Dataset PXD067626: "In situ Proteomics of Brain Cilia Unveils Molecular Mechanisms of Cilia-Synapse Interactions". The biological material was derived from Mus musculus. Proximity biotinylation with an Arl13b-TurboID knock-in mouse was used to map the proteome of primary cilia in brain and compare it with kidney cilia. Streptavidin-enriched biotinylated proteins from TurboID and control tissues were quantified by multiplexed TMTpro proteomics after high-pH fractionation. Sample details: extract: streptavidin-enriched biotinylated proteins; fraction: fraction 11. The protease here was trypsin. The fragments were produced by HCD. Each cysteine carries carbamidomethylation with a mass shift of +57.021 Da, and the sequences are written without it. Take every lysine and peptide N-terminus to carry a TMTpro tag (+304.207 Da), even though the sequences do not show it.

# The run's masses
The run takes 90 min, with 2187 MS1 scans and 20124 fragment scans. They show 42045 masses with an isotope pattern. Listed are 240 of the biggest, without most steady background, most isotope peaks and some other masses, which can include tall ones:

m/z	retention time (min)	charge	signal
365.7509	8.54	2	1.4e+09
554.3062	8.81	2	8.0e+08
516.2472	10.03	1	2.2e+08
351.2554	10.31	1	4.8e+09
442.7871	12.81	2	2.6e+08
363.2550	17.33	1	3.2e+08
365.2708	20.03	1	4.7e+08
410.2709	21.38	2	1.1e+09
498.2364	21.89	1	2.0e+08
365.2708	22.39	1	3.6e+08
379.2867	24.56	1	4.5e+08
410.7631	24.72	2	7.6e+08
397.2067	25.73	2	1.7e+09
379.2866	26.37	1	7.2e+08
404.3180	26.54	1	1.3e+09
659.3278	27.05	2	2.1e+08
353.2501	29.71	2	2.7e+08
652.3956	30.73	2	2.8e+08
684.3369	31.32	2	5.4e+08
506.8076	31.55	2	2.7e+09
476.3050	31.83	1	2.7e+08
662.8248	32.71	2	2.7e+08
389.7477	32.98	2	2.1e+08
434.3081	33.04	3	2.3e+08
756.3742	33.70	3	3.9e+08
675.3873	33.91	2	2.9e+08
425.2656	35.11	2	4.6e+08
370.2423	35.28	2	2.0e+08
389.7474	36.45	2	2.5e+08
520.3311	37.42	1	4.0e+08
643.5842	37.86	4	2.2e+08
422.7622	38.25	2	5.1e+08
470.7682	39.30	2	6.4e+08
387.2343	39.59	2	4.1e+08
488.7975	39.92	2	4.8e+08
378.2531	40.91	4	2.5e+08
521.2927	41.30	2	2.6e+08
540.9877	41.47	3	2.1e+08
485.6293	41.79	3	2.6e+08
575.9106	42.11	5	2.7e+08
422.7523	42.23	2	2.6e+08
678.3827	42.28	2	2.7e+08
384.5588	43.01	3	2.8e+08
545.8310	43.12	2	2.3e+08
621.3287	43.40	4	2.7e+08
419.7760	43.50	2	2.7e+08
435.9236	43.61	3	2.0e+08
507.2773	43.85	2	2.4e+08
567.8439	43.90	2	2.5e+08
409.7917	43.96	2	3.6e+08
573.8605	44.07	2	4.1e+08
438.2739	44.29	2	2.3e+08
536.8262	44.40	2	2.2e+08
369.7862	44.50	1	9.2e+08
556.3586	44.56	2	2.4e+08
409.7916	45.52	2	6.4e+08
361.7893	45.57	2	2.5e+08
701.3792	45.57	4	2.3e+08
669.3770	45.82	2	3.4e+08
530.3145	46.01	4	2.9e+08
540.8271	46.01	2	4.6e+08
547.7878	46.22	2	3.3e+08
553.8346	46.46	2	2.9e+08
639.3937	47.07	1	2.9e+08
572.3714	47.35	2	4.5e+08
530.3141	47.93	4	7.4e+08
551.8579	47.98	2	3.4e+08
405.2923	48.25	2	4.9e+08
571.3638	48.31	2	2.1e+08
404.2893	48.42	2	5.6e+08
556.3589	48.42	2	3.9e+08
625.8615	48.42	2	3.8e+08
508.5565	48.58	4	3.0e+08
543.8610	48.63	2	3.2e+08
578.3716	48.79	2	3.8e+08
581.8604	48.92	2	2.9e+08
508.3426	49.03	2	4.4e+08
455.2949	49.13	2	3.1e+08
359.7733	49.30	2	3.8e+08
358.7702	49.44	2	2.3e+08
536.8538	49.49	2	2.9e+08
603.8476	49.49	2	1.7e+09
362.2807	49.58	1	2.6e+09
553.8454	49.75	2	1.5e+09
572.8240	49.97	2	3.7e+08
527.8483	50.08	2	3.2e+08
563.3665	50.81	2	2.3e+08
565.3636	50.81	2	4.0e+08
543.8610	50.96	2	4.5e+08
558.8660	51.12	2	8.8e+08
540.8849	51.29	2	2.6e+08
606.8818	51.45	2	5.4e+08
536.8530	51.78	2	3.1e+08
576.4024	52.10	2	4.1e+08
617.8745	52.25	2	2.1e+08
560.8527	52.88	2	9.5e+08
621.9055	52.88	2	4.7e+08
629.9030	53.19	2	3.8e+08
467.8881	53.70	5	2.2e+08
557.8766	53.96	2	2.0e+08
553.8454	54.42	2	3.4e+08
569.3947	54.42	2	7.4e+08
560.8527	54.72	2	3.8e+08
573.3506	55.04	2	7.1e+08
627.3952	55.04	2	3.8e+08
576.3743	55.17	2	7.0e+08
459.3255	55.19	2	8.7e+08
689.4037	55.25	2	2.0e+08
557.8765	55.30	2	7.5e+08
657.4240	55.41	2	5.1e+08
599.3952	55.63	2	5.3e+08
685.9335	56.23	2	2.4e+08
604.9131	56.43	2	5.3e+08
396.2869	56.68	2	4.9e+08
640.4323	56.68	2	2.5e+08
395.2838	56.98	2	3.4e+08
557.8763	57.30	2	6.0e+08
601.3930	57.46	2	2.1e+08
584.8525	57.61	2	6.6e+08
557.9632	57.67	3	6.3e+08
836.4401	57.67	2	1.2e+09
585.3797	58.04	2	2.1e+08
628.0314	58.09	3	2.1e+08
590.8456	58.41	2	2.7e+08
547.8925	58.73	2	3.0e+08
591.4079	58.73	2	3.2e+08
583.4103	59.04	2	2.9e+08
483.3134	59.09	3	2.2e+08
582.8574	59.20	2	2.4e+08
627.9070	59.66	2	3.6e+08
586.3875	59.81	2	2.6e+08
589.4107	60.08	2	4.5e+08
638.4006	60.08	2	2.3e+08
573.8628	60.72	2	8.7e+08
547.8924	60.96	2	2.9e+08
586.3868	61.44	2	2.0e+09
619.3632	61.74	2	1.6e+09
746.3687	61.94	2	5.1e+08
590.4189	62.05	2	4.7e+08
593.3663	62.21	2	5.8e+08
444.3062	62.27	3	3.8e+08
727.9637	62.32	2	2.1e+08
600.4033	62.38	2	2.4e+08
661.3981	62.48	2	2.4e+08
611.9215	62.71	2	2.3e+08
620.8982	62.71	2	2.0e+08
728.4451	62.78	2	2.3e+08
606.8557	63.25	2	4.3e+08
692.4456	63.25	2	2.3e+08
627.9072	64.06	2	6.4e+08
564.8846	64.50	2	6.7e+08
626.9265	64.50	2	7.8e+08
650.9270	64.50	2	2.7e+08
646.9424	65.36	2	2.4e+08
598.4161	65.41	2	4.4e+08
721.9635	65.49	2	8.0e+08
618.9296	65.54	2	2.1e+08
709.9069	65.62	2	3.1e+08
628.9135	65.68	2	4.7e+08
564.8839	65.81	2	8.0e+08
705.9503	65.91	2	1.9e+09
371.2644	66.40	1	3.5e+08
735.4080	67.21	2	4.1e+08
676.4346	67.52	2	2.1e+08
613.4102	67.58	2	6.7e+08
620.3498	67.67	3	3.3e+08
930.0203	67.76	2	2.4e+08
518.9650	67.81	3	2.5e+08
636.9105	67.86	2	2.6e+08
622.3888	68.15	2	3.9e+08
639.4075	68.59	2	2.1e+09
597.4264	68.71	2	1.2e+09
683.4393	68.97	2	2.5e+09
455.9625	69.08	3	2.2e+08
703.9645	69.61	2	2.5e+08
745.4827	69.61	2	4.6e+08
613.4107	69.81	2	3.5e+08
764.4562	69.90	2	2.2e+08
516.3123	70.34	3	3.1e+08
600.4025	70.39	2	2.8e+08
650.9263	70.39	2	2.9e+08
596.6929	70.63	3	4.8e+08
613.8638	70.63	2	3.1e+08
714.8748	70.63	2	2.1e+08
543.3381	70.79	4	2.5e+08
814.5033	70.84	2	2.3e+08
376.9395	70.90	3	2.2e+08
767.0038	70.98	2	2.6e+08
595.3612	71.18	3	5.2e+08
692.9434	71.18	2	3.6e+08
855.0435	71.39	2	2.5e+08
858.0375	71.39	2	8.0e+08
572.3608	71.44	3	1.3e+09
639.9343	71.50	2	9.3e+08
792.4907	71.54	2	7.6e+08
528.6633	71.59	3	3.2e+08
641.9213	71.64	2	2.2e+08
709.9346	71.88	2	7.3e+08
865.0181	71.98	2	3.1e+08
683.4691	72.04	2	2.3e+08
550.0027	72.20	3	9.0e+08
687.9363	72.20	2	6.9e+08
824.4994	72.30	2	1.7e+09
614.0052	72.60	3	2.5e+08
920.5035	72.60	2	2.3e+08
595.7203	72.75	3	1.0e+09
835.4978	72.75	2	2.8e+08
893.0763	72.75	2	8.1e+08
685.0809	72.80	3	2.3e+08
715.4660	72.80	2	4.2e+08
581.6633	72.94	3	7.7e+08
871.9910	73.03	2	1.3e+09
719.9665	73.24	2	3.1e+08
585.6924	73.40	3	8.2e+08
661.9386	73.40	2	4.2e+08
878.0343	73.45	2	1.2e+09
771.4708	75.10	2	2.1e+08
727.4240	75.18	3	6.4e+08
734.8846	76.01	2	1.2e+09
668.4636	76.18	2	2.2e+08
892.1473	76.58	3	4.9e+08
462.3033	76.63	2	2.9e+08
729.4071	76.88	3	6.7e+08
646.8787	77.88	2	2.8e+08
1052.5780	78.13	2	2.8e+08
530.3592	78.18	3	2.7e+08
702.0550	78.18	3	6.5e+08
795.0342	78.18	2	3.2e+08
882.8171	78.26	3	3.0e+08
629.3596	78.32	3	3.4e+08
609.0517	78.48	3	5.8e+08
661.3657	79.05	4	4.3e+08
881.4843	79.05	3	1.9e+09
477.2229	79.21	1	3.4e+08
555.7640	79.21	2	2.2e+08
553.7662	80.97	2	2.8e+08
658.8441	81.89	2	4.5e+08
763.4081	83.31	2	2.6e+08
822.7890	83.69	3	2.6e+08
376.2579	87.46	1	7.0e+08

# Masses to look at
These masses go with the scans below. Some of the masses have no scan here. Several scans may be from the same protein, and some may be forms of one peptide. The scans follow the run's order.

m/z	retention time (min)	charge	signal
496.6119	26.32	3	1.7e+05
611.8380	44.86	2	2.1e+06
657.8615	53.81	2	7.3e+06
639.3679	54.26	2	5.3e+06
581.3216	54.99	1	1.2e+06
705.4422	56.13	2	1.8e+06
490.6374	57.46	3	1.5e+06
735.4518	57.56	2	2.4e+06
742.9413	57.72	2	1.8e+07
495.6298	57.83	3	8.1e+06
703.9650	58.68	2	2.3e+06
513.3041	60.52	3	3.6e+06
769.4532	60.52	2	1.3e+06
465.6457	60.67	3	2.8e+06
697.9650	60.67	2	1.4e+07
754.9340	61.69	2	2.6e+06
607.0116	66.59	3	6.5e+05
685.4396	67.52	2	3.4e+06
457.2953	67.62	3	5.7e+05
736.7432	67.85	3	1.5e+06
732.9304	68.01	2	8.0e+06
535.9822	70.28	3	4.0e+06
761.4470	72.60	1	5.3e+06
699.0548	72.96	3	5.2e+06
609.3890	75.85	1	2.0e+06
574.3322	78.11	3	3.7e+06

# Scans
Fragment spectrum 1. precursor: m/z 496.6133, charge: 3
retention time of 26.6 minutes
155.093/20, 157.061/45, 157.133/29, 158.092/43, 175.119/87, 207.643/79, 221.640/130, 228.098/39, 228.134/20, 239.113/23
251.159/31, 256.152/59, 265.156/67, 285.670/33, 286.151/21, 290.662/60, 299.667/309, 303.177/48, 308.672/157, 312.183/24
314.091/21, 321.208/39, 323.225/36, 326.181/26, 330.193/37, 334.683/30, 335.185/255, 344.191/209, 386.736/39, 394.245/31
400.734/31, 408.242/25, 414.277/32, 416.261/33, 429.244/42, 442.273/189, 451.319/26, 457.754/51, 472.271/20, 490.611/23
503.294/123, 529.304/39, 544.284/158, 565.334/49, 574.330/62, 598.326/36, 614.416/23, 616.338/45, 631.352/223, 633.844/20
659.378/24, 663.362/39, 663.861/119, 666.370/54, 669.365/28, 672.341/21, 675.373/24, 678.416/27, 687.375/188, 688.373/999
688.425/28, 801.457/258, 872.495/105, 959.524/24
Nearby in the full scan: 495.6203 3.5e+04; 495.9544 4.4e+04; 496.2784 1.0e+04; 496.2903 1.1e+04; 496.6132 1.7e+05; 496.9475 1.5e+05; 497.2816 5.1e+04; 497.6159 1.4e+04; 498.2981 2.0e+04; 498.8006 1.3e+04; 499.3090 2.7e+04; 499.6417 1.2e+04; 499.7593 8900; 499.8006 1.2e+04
Proposed peptide: HSSALGGASLGAR
Assignment confidence: 99%
Protein: N-acetyl-D-glucosamine kinase (Nagk, Q9QZ08)
Marked peaks: 688.373 is y8 | 299.667 is b3-H2O²⁺ | 801.457 is y9 | 335.185 is b4-H2O²⁺ | 631.352 is y7 | 344.191 is b4²⁺ | 442.273 is b1 | 687.375 is b4 | 308.672 is b3²⁺ | 221.640 is b1²⁺ | 503.294 is y5 | 872.495 is y10 | 175.119 is y1 | 265.156 is b2²⁺ | 574.330 is y6 | 256.152 is b2-H2O²⁺ | 457.754 is b7²⁺ | 303.177 is y3 | 616.338 is b3 | 158.092 is y1-NH3 | 429.244 is b6²⁺ | 529.304 is b2 | 598.326 is b3-H2O | 416.261 is y4 | 414.277 is a1 | 400.734 is b5²⁺ | 669.365 is b4-H2O | 959.524 is y11 | 659.378 is a4 | 490.611 is p-H2O³⁺ | 286.151 is y3-NH3 | 228.134 is int LGG

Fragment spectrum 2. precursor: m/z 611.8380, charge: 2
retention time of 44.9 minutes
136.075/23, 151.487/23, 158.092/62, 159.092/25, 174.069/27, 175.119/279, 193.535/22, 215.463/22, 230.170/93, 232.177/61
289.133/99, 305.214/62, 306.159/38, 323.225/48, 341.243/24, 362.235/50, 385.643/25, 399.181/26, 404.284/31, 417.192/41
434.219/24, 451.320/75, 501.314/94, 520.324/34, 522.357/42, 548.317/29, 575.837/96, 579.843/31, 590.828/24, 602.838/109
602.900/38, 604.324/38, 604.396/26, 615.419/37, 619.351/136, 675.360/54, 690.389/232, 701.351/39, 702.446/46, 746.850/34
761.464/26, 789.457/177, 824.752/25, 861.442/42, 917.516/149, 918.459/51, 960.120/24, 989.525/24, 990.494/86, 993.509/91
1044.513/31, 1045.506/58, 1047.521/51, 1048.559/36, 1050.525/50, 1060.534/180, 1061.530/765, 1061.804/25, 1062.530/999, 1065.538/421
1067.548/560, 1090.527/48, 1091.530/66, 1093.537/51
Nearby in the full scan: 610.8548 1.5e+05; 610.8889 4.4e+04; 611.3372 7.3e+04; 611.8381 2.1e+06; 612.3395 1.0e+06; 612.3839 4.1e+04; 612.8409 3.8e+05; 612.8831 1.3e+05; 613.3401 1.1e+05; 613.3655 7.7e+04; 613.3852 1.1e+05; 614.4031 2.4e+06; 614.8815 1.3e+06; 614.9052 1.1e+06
Proposed peptide: GWAAVQMR
Assignment confidence: 99%
Protein: Trafficking protein particle complex subunit 9 (Trappc9, Q3U0M1)
Marked peaks: 175.119 is y1 | 690.389 is b4 | 789.457 is b5 | 917.516 is b6 | 619.351 is b3 | 602.838 is p-H2O²⁺ | 289.133 is y2-NH3 | 305.214 is intact tag | 158.092 is y1-NH3 | 675.360 is y6 | 362.235 is b1 | 861.442 is y7 | 417.192 is y3-NH3 | 306.159 is y2 | 604.324 is y5 | 1048.559 is b7 | 520.324 is a2 | 548.317 is b2 | 761.464 is a5 | 159.092 is immonium W | 434.219 is y3

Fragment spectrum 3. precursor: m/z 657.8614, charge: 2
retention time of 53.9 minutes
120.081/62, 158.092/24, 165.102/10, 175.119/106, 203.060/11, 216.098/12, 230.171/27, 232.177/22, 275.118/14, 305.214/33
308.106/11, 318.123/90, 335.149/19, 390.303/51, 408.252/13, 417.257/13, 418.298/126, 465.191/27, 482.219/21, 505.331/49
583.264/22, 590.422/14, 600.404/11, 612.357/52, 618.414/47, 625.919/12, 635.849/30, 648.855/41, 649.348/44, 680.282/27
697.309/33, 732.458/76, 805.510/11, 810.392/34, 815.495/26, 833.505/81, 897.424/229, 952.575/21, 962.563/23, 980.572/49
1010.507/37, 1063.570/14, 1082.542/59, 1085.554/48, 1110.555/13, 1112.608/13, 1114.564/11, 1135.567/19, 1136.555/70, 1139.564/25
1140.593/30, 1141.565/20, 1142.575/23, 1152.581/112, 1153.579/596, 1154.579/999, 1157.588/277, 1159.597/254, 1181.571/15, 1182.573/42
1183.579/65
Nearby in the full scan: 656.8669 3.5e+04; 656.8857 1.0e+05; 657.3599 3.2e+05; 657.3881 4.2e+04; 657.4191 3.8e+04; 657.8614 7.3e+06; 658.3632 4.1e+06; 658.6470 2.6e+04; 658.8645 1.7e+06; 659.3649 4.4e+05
Proposed peptide: ISINTFCR
Assignment confidence: 99%
Protein: Guanylate cyclase soluble subunit alpha-2 (Gucy1a2, F8VQK3)
Marked peaks: 897.424 is y7 | 418.298 is b1 | 175.119 is y1 | 318.123 is y2-NH3 | 833.505 is b5 | 732.458 is b4 | 120.081 is immonium F | 390.303 is a1 | 980.572 is b6 | 505.331 is b2 | 618.414 is b3 | 649.348 is p-NH3²⁺ | 648.855 is p-H2O²⁺ | 810.392 is y6 | 697.309 is y5 | 305.214 is intact tag | 680.282 is y5-NH3 | 465.191 is y3-NH3 | 815.495 is b5-H2O | 158.092 is y1-NH3 | 962.563 is b6-H2O | 583.264 is y4 | 952.575 is a6 | 482.219 is y3 | 335.149 is y2 | 590.422 is a3 | 600.404 is b3-H2O | 805.510 is a5

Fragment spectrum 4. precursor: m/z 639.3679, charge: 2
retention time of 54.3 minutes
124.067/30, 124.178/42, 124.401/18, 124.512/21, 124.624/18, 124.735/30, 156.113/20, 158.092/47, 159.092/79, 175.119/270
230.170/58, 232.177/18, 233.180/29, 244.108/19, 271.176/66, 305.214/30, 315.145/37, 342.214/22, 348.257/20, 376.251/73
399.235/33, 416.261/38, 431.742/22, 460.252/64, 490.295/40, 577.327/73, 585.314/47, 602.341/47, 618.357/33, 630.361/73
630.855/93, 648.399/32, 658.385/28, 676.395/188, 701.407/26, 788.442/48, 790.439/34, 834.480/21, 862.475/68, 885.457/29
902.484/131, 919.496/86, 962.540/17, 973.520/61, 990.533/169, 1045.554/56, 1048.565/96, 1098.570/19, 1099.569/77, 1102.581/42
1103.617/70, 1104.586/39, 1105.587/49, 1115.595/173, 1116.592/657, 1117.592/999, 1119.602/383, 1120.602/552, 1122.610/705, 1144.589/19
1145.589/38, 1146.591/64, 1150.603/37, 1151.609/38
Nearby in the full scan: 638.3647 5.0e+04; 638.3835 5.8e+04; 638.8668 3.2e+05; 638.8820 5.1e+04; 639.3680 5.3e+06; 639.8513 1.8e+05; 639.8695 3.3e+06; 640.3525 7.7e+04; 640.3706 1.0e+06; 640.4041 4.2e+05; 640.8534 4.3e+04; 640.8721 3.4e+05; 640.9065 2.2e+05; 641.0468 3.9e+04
Proposed peptide: ANSVWGALR
Assignment confidence: 99%
Protein: Beta-hexosaminidase subunit beta (Hexb, P20060)
Marked peaks: 175.119 is y1 | 676.395 is b4 | 990.533 is b7 | 902.484 is y8 | 630.855 is p-NH3²⁺ | 919.496 is b6 | 159.092 is immonium W | 376.251 is b1 | 630.361 is p-H2O²⁺ | 577.327 is b3 | 1103.617 is b8 | 862.475 is b5 | 271.176 is y2-NH3 | 788.442 is y7 | 158.092 is y1-NH3 | 585.314 is y5-NH3 | 602.341 is y5 | 490.295 is b2 | 416.261 is y4 | 315.145 is int WGA | 399.235 is y4-NH3 | 648.399 is a4 | 305.214 is intact tag | 885.457 is y8-NH3 | 658.385 is b4-H2O | 701.407 is y6 | 342.214 is y3-NH3 | 834.480 is a5 | 348.257 is a1 | 962.540 is a7

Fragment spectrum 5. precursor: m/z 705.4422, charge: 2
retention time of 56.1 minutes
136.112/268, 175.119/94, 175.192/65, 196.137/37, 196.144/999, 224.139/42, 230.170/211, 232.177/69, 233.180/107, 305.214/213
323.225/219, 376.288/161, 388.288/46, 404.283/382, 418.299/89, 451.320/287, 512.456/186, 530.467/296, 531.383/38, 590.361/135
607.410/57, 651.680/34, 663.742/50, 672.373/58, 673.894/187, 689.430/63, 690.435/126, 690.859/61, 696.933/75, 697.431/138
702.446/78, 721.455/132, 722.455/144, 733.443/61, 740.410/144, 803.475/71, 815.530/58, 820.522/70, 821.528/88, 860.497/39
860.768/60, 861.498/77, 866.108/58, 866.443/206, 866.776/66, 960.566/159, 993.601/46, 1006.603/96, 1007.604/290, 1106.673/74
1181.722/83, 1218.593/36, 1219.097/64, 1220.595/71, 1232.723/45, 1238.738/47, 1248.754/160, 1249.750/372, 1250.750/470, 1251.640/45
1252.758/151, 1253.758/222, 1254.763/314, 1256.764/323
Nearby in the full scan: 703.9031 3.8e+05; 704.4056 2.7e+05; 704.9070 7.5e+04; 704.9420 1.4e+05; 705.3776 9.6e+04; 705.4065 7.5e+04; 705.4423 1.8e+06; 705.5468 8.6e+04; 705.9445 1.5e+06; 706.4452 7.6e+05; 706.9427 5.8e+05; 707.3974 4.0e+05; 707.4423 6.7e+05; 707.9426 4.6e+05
Proposed peptide: VWVNGVK
Assignment confidence: 99%
Protein: CAP-Gly domain-containing linker protein 2 (Clip2, Q9Z0H8)
Marked peaks: 404.283 is b1 | 451.320 is y1 | 305.214 is intact tag | 376.288 is a1 | 590.361 is b2 | 721.455 is y4 | 1006.603 is y6 | 696.933 is p-NH3²⁺ | 803.475 is b4 | 820.522 is y5 | 689.430 is b3 | 607.410 is y3 | 860.497 is b5

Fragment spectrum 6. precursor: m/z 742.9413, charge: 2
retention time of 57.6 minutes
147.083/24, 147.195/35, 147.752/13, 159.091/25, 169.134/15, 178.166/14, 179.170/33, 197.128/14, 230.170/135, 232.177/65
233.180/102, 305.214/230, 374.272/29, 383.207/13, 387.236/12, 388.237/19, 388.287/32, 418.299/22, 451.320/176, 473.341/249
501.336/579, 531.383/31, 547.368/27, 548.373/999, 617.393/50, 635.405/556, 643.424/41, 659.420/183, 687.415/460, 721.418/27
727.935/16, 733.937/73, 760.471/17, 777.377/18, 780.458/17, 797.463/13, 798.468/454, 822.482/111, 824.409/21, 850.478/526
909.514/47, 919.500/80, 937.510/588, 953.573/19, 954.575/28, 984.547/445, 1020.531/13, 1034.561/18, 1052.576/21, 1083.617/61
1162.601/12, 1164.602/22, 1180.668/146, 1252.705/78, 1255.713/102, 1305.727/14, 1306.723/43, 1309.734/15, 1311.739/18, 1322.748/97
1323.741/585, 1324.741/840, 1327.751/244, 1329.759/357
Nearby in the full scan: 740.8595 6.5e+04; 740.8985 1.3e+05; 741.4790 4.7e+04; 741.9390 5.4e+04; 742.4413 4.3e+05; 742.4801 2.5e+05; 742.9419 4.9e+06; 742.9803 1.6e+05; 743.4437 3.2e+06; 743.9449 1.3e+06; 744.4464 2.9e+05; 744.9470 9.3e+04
Proposed peptide: PVWYSPK
Assignment confidence: 99%
Protein: Bifunctional glutamate/proline--tRNA ligase (Eprs1, Q8CGC7)
Marked peaks: 548.373 is y2 | 937.510 is b5 | 501.336 is b2 | 635.405 is y3 | 850.478 is b4 | 687.415 is b3 | 798.468 is y4 | 984.547 is y5 | 473.341 is a2 | 305.214 is intact tag | 659.420 is a3 | 451.320 is y1 | 822.482 is a4 | 919.500 is b5-H2O | 733.937 is p-H2O²⁺ | 1083.617 is y6 | 617.393 is y3-H2O | 909.514 is a5 | 374.272 is a1 | 159.091 is immonium W | 1034.561 is b6 | 780.458 is y4-H2O

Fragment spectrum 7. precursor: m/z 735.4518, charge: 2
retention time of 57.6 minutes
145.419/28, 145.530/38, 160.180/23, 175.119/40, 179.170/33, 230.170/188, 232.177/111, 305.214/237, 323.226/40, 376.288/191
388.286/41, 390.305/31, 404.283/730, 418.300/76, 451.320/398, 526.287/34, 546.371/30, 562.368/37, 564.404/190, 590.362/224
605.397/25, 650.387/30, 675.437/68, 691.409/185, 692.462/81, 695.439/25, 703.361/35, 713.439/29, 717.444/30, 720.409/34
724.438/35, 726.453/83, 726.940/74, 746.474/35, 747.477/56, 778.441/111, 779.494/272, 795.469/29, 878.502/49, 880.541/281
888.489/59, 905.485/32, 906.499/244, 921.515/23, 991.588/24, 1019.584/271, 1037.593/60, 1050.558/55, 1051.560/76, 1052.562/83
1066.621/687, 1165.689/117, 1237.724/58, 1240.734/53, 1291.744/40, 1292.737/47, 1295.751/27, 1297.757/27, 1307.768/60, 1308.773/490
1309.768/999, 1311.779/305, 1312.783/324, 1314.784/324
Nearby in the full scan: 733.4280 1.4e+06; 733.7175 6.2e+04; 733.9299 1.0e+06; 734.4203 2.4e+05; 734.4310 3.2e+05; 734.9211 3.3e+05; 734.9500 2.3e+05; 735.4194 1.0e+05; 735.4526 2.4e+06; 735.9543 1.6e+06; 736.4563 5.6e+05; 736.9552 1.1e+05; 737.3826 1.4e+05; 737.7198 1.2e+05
Proposed peptide: VWTSQLK
Assignment confidence: 99%
Protein: 6-phosphofructo-2-kinase/fructose-2,6-bisphosphatase 2 (Pfkfb2, P70265)
Marked peaks: 404.283 is b1 | 1066.621 is y6 | 451.320 is y1 | 880.541 is y5 | 779.494 is y4 | 1019.584 is b6 | 906.499 is b5 | 305.214 is intact tag | 590.362 is b2 | 376.288 is a1 | 564.404 is y2 | 691.409 is b3 | 778.441 is b4 | 726.453 is p-H2O²⁺ | 692.462 is y3 | 726.940 is p-NH3²⁺ | 675.437 is y3-NH3 | 888.489 is b5-H2O | 878.502 is a5 | 562.368 is a2 | 991.588 is a6

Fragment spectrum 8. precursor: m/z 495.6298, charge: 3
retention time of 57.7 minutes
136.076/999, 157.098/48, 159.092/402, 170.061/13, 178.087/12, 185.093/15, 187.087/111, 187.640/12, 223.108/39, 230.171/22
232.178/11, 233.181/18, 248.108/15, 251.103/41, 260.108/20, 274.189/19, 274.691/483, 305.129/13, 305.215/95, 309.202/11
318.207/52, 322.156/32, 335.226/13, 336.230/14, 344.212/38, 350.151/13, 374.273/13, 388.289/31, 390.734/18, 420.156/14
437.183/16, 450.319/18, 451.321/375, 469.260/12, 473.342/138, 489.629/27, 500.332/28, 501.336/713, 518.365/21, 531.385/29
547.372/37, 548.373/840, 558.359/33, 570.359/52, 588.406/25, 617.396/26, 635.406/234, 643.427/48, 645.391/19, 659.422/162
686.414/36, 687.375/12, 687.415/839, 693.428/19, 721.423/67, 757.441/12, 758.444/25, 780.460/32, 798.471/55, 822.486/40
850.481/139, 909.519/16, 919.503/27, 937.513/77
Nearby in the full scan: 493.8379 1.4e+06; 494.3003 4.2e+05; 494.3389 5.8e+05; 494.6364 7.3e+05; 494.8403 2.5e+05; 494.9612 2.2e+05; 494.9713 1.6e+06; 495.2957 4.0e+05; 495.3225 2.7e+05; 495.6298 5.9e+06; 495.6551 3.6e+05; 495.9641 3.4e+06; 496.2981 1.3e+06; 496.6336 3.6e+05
Same neutral mass as scan 6, in a different charge state and at about the same time. Shared peaks include that scan's b2, b3, b4, b5, y1, y2, y3 and y4.
Proposed peptide: PVWYSPK
Assignment confidence: 98%
Protein: Bifunctional glutamate/proline--tRNA ligase (Eprs1, Q8CGC7)
Marked peaks: 136.076 is immonium Y | 548.373 is y2 | 687.415 is b3 | 501.336 is b2 | 274.691 is y2²⁺ | 159.092 is immonium W | 451.321 is y1 | 635.406 is y3 | 659.422 is a3 | 850.481 is b4 | 473.342 is a2 | 305.215 is intact tag | 937.513 is b5 | 798.471 is y4 | 318.207 is y3²⁺ | 157.098 is int SP-CO | 251.103 is int YS | 822.486 is a4 | 223.108 is int YS-CO | 780.460 is y4-H2O | 322.156 is int WY-CO | 489.629 is p-H2O³⁺ | 919.503 is b5-H2O | 617.396 is y3-H2O | 390.734 is y4-H2O²⁺ | 909.519 is a5 | 437.183 is int WYS | 185.093 is int SP | 350.151 is int WY | 374.273 is a1 | 309.202 is y3-H2O²⁺

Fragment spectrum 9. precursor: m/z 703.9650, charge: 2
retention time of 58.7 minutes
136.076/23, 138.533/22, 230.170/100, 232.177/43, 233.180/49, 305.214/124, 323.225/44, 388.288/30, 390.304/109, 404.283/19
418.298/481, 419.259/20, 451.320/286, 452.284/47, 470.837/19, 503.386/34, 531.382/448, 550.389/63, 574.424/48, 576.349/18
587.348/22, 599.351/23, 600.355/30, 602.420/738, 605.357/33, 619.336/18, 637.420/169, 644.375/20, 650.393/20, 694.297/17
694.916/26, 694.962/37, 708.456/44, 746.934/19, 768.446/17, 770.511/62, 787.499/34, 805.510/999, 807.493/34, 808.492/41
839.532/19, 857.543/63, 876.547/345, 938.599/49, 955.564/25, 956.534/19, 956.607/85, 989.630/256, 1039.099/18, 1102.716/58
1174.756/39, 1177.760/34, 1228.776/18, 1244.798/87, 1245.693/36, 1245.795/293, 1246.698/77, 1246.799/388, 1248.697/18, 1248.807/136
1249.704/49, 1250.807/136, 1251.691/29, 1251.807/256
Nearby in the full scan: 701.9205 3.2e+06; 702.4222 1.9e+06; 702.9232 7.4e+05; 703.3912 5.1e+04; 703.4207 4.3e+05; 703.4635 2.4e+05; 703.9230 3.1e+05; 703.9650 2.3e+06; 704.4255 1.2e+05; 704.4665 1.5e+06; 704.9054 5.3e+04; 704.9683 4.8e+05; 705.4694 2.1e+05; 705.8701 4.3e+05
Proposed peptide: LLAPASVK
Assignment confidence: 99%
Protein: Phosphatidylinositol 3,4,5-trisphosphate-dependent Rac exchanger 1 protein (Prex1, Q69ZK0)
Marked peaks: 805.510 is y5 | 602.420 is b3 | 418.298 is b1 | 531.382 is b2 | 876.547 is y6 | 451.320 is y1 | 989.630 is y7 | 637.420 is y3 | 305.214 is intact tag | 390.304 is a1 | 956.607 is b7 | 550.389 is y2 | 857.543 is b6 | 770.511 is b5 | 938.599 is b7-H2O | 574.424 is a3 | 708.456 is y4 | 694.962 is p-H2O²⁺ | 787.499 is y5-H2O | 503.386 is a2 | 839.532 is b6-H2O

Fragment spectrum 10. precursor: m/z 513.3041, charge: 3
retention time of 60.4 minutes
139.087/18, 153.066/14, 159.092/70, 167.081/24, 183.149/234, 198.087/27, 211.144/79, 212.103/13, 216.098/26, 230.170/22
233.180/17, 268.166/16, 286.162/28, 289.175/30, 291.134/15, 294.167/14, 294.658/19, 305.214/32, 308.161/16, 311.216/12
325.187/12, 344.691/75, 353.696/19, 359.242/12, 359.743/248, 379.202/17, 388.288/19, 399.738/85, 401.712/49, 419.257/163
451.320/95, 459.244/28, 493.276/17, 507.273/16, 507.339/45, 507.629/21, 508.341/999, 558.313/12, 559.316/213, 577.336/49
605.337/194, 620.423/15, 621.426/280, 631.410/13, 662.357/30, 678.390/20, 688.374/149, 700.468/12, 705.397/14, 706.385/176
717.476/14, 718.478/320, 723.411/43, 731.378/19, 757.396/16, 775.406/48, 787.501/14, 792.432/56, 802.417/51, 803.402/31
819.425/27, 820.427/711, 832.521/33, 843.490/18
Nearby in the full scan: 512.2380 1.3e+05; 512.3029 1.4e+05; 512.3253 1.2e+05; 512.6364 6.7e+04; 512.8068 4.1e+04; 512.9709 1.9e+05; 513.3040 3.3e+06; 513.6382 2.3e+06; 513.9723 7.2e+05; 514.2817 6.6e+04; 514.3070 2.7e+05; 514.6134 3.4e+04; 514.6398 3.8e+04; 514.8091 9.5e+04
Proposed peptide: NWTNPLGK
Assignment confidence: 99%
Protein: Tripeptidyl-peptidase 2 (Tpp2, Q64514)
Marked peaks: 508.341 is y2 | 820.427 is b4 | 718.478 is y4 | 621.426 is y3 | 359.743 is y4²⁺ | 183.149 is int PL-CO | 605.337 is b2 | 706.385 is b3 | 419.257 is b1 | 688.374 is b3-H2O | 451.320 is y1 | 211.144 is int PL | 159.092 is immonium W | 792.432 is a4 | 802.417 is b4-H2O | 577.336 is a2 | 832.521 is y5 | 305.214 is intact tag | 803.402 is b4-NH3 | 198.087 is int TN-H2O | 216.098 is int TN | 507.629 is p-NH3³⁺ | 678.390 is a3 | 268.166 is int PLG | 212.103 is int NP | 311.216 is y3²⁺ | 325.187 is int NPL | 700.468 is y4-H2O

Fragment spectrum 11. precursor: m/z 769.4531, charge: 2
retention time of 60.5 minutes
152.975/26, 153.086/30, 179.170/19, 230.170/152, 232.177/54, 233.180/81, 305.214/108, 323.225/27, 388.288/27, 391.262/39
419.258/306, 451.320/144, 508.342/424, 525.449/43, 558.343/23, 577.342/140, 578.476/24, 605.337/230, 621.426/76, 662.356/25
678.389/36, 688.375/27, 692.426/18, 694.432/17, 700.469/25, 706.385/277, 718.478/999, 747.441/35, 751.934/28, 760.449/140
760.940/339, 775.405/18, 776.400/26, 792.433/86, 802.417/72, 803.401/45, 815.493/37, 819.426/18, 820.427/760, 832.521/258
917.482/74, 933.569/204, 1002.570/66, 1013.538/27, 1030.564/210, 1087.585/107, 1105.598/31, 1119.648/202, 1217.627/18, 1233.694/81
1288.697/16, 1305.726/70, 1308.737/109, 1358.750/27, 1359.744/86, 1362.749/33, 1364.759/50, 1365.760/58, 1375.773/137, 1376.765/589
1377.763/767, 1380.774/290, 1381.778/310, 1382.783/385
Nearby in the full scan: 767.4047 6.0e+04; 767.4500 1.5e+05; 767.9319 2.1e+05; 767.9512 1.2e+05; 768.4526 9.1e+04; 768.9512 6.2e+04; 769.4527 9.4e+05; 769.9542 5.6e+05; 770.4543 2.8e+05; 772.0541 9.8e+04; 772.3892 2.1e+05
Same neutral mass as scan 10, at another charge and at about the same time. Recurring here: that scan's b2, b3, b4, y1, y2, y3, y4 and y5.
Proposed peptide: NWTNPLGK
Assignment confidence: 99%
Protein: Tripeptidyl-peptidase 2 (Tpp2, Q64514)
Marked peaks: 718.478 is y4 | 820.427 is b4 | 508.342 is y2 | 760.940 is p-NH3²⁺ | 419.258 is b1 | 706.385 is b3 | 832.521 is y5 | 605.337 is b2 | 1030.564 is b6 | 933.569 is y6 | 1119.648 is y7 | 451.320 is y1 | 577.342 is a2 | 760.449 is p-H2O²⁺ | 305.214 is intact tag | 1087.585 is b7 | 792.433 is a4 | 621.426 is y3 | 917.482 is b5 | 802.417 is b4-H2O | 1002.570 is a6 | 803.401 is b4-NH3 | 391.262 is a1 | 815.493 is y5-NH3 | 678.389 is a3 | 1013.538 is b6-NH3 | 688.375 is b3-H2O | 700.469 is y4-H2O

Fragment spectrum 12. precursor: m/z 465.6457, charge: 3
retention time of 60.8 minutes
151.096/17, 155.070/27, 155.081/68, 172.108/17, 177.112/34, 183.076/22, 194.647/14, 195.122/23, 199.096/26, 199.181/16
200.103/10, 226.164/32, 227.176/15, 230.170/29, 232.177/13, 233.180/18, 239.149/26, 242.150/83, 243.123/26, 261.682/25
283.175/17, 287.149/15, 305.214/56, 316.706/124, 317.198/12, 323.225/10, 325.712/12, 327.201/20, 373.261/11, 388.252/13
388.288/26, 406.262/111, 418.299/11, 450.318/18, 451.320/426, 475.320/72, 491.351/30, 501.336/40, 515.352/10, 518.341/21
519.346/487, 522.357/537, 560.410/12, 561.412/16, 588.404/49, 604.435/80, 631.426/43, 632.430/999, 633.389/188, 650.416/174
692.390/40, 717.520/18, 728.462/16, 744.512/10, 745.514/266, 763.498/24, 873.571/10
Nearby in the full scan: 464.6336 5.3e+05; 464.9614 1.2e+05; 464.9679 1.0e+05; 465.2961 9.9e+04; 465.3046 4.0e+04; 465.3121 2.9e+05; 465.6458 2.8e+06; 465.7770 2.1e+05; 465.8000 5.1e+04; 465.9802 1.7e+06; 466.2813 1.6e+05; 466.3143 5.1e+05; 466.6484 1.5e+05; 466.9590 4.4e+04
Proposed peptide: TLLLQAK
Assignment confidence: 98%
Protein: Tetratricopeptide repeat protein 39C (Ttc39c, Q8VE09)
Marked peaks: 632.430 is b3 | 522.357 is y2 | 519.346 is b2 | 451.320 is y1 | 745.514 is b4 | 633.389 is y3-NH3 | 650.416 is y3 | 406.262 is b1 | 242.150 is int LQ | 604.435 is a3 | 305.214 is intact tag | 501.336 is b2-H2O | 226.164 is y1²⁺ | 491.351 is a2 | 261.682 is y2²⁺ | 763.498 is y4 | 717.520 is a4 | 172.108 is int QA-CO | 199.181 is int LL-CO | 227.176 is int LL | 325.712 is y3²⁺ | 317.198 is y3-NH3²⁺ | 873.571 is b5 | 200.103 is int QA

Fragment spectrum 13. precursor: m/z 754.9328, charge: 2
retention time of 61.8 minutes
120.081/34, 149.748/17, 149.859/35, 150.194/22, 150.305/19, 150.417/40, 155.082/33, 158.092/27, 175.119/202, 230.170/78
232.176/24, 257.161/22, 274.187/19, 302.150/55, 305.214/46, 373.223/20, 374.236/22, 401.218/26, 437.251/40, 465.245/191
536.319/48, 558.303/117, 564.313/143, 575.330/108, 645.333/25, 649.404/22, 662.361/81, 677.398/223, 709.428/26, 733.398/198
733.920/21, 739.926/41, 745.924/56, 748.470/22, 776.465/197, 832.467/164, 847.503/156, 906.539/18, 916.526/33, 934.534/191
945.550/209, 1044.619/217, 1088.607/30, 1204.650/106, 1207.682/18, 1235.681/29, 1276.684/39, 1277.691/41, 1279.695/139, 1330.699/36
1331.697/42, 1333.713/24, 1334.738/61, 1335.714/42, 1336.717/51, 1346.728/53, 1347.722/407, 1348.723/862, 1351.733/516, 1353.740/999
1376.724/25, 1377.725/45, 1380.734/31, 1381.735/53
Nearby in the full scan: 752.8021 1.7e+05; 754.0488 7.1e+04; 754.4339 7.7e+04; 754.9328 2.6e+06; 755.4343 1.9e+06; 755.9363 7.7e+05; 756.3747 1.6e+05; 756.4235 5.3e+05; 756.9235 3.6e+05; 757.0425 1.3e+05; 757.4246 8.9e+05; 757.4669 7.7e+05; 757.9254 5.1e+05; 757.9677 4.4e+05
Proposed peptide: CVLVASPGFVR
Assignment confidence: 99%
Protein: Protein pelota homolog (Pelo, Q80X73)
Marked peaks: 677.398 is b3 | 1044.619 is y10 | 945.550 is y9 | 175.119 is y1 | 733.398 is y7 | 776.465 is b4 | 465.245 is b1 | 934.534 is b6 | 832.467 is y8 | 847.503 is b5 | 564.313 is b2 | 558.303 is y5-NH3 | 575.330 is y5 | 662.361 is y6 | 1334.738 is b10 | 745.924 is p-H2O²⁺ | 302.150 is int PGF | 536.319 is a2 | 305.214 is intact tag | 437.251 is a1 | 120.081 is immonium F | 155.082 is int PG | 916.526 is b6-H2O | 1088.607 is b8 | 1235.681 is b9 | 158.092 is y1-NH3 | 401.218 is int PGFV | 645.333 is y6-NH3 | 257.161 is y2-NH3 | 748.470 is a4 | 649.404 is a3 | 274.187 is y2 | 1207.682 is a9 | 906.539 is a6

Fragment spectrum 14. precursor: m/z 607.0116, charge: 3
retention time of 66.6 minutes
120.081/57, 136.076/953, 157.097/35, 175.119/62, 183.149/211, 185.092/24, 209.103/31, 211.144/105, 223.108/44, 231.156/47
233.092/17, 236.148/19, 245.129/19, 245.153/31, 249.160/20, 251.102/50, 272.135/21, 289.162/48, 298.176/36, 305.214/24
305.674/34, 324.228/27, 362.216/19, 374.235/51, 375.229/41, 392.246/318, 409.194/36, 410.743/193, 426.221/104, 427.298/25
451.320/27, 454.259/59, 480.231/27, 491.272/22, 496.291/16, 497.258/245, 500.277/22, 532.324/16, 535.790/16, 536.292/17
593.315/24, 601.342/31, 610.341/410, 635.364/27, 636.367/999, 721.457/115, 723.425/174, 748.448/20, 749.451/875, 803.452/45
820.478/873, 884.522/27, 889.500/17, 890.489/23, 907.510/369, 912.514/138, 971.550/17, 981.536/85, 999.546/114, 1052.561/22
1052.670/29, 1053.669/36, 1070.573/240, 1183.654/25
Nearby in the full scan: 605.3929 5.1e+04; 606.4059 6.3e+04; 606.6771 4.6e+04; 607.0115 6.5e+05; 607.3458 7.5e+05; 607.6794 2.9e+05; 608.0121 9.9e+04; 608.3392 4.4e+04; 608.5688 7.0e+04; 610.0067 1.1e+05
Proposed peptide: SPFIYSPIIAHNR
Assignment confidence: 99%
Protein: Trafficking protein particle complex subunit 9 (Trappc9, Q3U0M1)
Marked peaks: 636.367 is b3 | 136.076 is immonium Y | 749.451 is b4 | 820.478 is y7 | 610.341 is y5 | 907.510 is y8 | 392.246 is b1 | 497.258 is y4 | 1070.573 is y9 | 183.149 is int PI-CO | 410.743 is y7²⁺ | 723.425 is y6 | 912.514 is b5 | 721.457 is a4 | 999.546 is b6 | 211.144 is int PI | 426.221 is y3 | 981.536 is b6-H2O | 175.119 is y1 | 454.259 is y8²⁺ | 120.081 is immonium F | 251.102 is int YS | 289.162 is y2 | 803.452 is y7-NH3 | 223.108 is int YS-CO | 298.176 is int SPI | 409.194 is y3-NH3 | 157.097 is int SP-CO | 305.674 is y5²⁺ | 209.103 is int AH | 480.231 is y4-NH3 | 324.228 is int PII | 884.522 is a5 | 1183.654 is y10 | 185.092 is int SP | 593.315 is y5-NH3 | 305.214 is intact tag | 890.489 is y8-NH3 | 1052.561 is y9-H2O | 272.135 is y2-NH3 | 245.129 is int PF | 362.216 is y6²⁺ | 233.092 is int YS-H2O | 536.292 is y9²⁺+i | 889.500 is y8-H2O | 971.550 is a6 | 535.790 is y9²⁺ | 532.324 is int PIIAH

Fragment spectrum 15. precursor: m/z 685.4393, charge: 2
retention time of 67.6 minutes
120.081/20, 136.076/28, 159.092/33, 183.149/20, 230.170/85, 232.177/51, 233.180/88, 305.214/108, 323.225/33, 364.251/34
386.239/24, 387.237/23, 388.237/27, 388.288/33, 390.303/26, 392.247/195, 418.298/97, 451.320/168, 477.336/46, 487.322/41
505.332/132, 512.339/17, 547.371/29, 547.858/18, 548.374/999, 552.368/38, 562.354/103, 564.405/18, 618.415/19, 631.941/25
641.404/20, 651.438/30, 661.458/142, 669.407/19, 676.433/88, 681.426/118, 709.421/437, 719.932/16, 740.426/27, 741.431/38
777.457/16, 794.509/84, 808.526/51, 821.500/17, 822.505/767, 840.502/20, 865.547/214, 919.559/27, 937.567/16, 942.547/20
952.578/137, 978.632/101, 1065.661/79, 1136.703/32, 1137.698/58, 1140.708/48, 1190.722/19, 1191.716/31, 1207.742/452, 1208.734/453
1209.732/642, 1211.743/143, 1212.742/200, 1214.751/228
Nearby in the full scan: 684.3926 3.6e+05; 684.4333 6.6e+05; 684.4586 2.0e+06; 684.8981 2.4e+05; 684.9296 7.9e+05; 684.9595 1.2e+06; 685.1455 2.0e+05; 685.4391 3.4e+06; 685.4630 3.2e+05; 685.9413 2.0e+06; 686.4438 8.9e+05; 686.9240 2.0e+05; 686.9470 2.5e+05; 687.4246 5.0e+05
Proposed peptide: SIGFLPK
Assignment confidence: 99%
Protein: General transcription factor 3C polypeptide 1 (Gtf3c1, Q8K284)
Marked peaks: 548.374 is y2 | 822.505 is b5 | 709.421 is b4 | 865.547 is y5 | 392.247 is b1 | 451.320 is y1 | 661.458 is y3 | 505.332 is b2 | 681.426 is a4 | 305.214 is intact tag | 562.354 is b3 | 978.632 is y6 | 676.433 is p-H2O²⁺ | 794.509 is a5 | 808.526 is y4 | 477.336 is a2 | 487.322 is b2-H2O | 364.251 is a1 | 919.559 is b6 | 120.081 is immonium F

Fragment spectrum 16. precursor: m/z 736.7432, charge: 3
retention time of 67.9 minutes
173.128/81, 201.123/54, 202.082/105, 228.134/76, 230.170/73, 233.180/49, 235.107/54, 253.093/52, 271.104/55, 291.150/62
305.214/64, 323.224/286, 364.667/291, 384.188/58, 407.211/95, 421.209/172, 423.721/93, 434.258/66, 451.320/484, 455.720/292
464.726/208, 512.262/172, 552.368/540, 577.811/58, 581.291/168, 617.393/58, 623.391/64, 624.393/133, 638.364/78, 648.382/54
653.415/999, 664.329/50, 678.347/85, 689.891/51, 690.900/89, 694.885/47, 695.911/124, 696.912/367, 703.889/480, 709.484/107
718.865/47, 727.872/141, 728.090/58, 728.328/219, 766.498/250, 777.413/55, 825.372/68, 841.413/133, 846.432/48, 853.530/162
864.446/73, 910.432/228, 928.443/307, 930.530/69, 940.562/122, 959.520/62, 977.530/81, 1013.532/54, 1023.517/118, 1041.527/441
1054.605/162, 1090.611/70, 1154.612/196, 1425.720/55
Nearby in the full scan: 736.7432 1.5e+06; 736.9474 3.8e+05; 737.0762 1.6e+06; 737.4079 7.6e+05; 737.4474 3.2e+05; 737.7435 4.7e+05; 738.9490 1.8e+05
Proposed peptide: EM(ox)M(ox)LSIINSSITTK
Assignment confidence: 99%
Protein: T-complex protein 1 subunit gamma (Cct3, P80318)
Marked peaks: 653.415 is y3 | 552.368 is y2 | 451.320 is y1 | 1041.527 is b6 | 928.443 is b5 | 766.498 is y4 | 910.432 is b5-H2O | 728.328 is b3 | 1154.612 is b7 | 581.291 is b2 | 853.530 is y5 | 1054.605 is y7 | 841.413 is b4 | 940.562 is y6 | 1023.517 is b6-H2O | 202.082 is int NS | 977.530 is b6-CH4SO | 173.128 is int LS-CO | 228.134 is int IN | 864.446 is b5-CH4SO | 1090.611 is b7-CH4SO | 434.258 is b1 | 305.214 is intact tag | 777.413 is b4-CH4SO | 201.123 is int LS | 1013.532 is a6 | 664.329 is b3-CH4SO

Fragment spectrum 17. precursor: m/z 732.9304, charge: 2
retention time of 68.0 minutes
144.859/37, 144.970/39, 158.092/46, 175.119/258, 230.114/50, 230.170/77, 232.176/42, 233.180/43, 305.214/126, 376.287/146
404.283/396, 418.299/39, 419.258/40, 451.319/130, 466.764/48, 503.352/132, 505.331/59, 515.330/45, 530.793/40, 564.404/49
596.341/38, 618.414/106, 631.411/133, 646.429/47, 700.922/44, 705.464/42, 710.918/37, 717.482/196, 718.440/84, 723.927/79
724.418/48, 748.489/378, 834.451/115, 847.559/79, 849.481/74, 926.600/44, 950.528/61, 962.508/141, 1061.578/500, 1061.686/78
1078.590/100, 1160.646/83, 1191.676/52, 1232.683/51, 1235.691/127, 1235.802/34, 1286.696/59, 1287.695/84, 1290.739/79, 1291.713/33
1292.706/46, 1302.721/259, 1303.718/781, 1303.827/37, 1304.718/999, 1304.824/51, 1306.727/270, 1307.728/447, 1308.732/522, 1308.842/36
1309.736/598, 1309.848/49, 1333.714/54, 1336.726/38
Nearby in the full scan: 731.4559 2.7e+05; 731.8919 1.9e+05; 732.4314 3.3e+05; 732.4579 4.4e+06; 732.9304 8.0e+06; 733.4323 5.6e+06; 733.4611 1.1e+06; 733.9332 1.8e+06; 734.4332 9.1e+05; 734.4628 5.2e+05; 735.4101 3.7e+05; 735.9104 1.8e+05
Proposed peptide: VVQSMTQLVR
Assignment confidence: 99%
Protein: (E3-independent) E2 ubiquitin-conjugating enzyme UBE2O (Ube2o, Q6ZPJ3)
Marked peaks: 1061.578 is y9 | 404.283 is b1 | 175.119 is y1 | 376.287 is a1 | 962.508 is y8 | 631.411 is b3 | 503.352 is b2 | 305.214 is intact tag | 834.451 is y7 | 1078.590 is b7 | 718.440 is b4 | 1290.739 is b9 | 723.927 is p-H2O²⁺ | 849.481 is b5 | 950.528 is b6 | 1191.676 is b8 | 724.418 is p-NH3²⁺ | 158.092 is y1-NH3 | 515.330 is y4

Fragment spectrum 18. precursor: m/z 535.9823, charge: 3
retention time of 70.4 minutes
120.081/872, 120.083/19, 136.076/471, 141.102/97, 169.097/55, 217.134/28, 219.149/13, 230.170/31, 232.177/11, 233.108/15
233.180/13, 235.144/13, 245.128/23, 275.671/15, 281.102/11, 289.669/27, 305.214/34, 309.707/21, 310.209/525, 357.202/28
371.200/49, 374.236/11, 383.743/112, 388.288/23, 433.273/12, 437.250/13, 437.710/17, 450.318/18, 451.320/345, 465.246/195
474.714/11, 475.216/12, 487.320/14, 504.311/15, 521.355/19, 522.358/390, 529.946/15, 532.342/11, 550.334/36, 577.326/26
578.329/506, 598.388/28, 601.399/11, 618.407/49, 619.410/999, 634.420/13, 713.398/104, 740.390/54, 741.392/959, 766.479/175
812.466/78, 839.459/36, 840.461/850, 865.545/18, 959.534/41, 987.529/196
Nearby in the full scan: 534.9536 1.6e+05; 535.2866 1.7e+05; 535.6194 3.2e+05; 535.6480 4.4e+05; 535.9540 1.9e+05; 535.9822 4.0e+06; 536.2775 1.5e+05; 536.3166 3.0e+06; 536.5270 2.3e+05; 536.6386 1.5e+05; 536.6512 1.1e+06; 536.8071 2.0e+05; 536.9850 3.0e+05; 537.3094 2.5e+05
Proposed peptide: CLYVFPAK
Assignment confidence: 99%
Protein: (E3-independent) E2 ubiquitin-conjugating enzyme UBE2O (Ube2o, Q6ZPJ3)
Marked peaks: 619.410 is y3 | 741.392 is b3 | 120.081 is immonium F | 840.461 is b4 | 310.209 is y3²⁺ | 578.329 is b2 | 136.076 is immonium Y | 522.358 is y2 | 451.320 is y1 | 987.529 is b5 | 465.246 is b1 | 766.479 is y4 | 383.743 is y4²⁺ | 713.398 is a3 | 141.102 is int PA-CO | 812.466 is a4 | 169.097 is int PA | 959.534 is a5 | 550.334 is a2 | 305.214 is intact tag | 217.134 is int FP-CO | 245.128 is int FP | 865.545 is y5 | 437.250 is a1 | 433.273 is y5²⁺ | 601.399 is y3-H2O

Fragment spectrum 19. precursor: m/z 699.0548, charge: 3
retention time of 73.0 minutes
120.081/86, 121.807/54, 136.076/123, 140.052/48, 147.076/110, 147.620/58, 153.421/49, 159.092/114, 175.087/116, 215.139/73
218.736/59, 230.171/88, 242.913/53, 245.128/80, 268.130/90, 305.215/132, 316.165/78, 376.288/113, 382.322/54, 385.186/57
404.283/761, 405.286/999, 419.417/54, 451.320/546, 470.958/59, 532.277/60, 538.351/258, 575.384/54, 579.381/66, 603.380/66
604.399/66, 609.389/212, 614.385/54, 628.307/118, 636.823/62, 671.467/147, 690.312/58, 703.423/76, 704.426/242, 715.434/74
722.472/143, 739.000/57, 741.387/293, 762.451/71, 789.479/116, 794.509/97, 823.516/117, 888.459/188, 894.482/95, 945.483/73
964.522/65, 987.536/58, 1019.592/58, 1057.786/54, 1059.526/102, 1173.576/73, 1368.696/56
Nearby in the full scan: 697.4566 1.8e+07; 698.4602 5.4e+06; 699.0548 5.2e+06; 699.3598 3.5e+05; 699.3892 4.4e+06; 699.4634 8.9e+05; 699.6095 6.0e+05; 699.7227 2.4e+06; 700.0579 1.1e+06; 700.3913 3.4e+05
Proposed peptide: YCLFGNNVTLASK
Assignment confidence: 99%
Protein: Guanylate cyclase soluble subunit alpha-2 (Gucy1a2, F8VQK3)
Marked peaks: 451.320 is y1 | 741.387 is b3 | 538.351 is y2 | 609.389 is y3 | 888.459 is b4 | 722.472 is y4 | 305.215 is intact tag | 136.076 is immonium Y | 628.307 is b2 | 823.516 is y5 | 1059.526 is b6 | 120.081 is immonium F | 1173.576 is b7 | 945.483 is b5

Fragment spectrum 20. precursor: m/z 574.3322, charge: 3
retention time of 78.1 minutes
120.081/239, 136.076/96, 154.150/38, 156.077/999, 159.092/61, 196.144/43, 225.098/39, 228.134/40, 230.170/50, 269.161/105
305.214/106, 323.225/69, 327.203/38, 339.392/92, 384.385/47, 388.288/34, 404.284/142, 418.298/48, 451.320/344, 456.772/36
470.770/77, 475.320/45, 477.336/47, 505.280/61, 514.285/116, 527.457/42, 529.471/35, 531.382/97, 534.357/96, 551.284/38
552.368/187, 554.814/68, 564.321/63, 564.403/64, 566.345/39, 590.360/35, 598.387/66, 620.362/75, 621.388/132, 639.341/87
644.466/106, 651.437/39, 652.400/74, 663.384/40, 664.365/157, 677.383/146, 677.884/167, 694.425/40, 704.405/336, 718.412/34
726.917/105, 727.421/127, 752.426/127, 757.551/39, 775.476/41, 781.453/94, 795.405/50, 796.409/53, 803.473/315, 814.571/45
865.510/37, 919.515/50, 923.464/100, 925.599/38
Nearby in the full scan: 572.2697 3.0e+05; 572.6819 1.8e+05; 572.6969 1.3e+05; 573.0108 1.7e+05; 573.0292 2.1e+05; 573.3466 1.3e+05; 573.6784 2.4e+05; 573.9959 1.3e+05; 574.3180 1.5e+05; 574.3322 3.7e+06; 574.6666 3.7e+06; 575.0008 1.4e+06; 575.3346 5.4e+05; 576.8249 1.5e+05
Proposed peptide: VWNVHSVLNVLH
Assignment confidence: 99%
Protein: Eukaryotic translation initiation factor 3 subunit L (Eif3l, Q8QZY1)
Marked peaks: 156.077 is y1 | 704.405 is b3 | 803.473 is b4 | 677.884 is b9²⁺+i | 677.383 is b9²⁺ | 404.284 is b1 | 727.421 is b10²⁺+i | 514.285 is b6²⁺ | 305.214 is intact tag | 269.161 is y2 | 726.917 is b10²⁺ | 781.453 is y7 | 470.770 is b5²⁺ | 620.362 is b8²⁺ | 554.814 is b7-H2O²⁺ | 505.280 is b6-H2O²⁺ | 159.092 is immonium W | 775.476 is a4 | 228.134 is int LN | 694.425 is y6 | 225.098 is int HS | 327.203 is int VLN | 590.360 is b2

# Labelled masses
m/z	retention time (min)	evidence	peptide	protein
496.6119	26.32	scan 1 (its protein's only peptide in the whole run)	HSSALGGASLGAR	Nagk (rests on one peptide)
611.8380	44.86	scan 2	GWAAVQMR	Trappc9
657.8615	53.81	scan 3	ISINTFCR	Gucy1a2
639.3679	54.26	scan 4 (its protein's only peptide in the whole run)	ANSVWGALR	Hexb (rests on one peptide)
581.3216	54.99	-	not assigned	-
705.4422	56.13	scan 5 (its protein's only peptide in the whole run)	VWVNGVK	Clip2 (rests on one peptide)
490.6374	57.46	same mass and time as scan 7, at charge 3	VWTSQLK	Pfkfb2
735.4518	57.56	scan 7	VWTSQLK	Pfkfb2
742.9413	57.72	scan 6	PVWYSPK	Eprs1
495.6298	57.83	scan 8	PVWYSPK	Eprs1
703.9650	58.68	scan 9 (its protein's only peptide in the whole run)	LLAPASVK	Prex1 (rests on one peptide)
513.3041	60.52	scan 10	NWTNPLGK	Tpp2
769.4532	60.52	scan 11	NWTNPLGK	Tpp2
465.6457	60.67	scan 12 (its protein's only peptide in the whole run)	TLLLQAK	Ttc39c (rests on one peptide)
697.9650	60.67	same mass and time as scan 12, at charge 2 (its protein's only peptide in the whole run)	TLLLQAK	Ttc39c (rests on one peptide)
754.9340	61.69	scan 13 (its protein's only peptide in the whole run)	CVLVASPGFVR	Pelo (rests on one peptide)
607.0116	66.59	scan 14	SPFIYSPIIAHNR	Trappc9
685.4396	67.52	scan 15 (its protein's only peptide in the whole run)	SIGFLPK	Gtf3c1 (rests on one peptide)
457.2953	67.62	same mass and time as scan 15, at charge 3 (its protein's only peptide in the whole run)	SIGFLPK	Gtf3c1 (rests on one peptide)
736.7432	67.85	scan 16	EM(ox)M(ox)LSIINSSITTK	Cct3
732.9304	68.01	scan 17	VVQSMTQLVR	Ube2o
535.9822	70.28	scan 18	CLYVFPAK	Ube2o
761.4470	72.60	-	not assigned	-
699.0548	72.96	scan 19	YCLFGNNVTLASK	Gucy1a2
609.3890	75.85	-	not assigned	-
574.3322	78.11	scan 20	VWNVHSVLNVLH	Eif3l

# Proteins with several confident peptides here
- Scans 2 and 14: 2 peptides of Trafficking protein particle complex subunit 9 (Trappc9, Q3U0M1). These scans cover residues 455-462 and 569-581 of its 1148 residues.
- Scans 3 and 19: 2 peptides of Guanylate cyclase soluble subunit alpha-2 (Gucy1a2, F8VQK3). These scans cover residues 316-323 and 632-644 of its 730 residues.
- Scans 17 and 18: 2 peptides of (E3-independent) E2 ubiquitin-conjugating enzyme UBE2O (Ube2o, Q6ZPJ3). These scans cover residues 348-355 and 1105-1114 of its 1288 residues.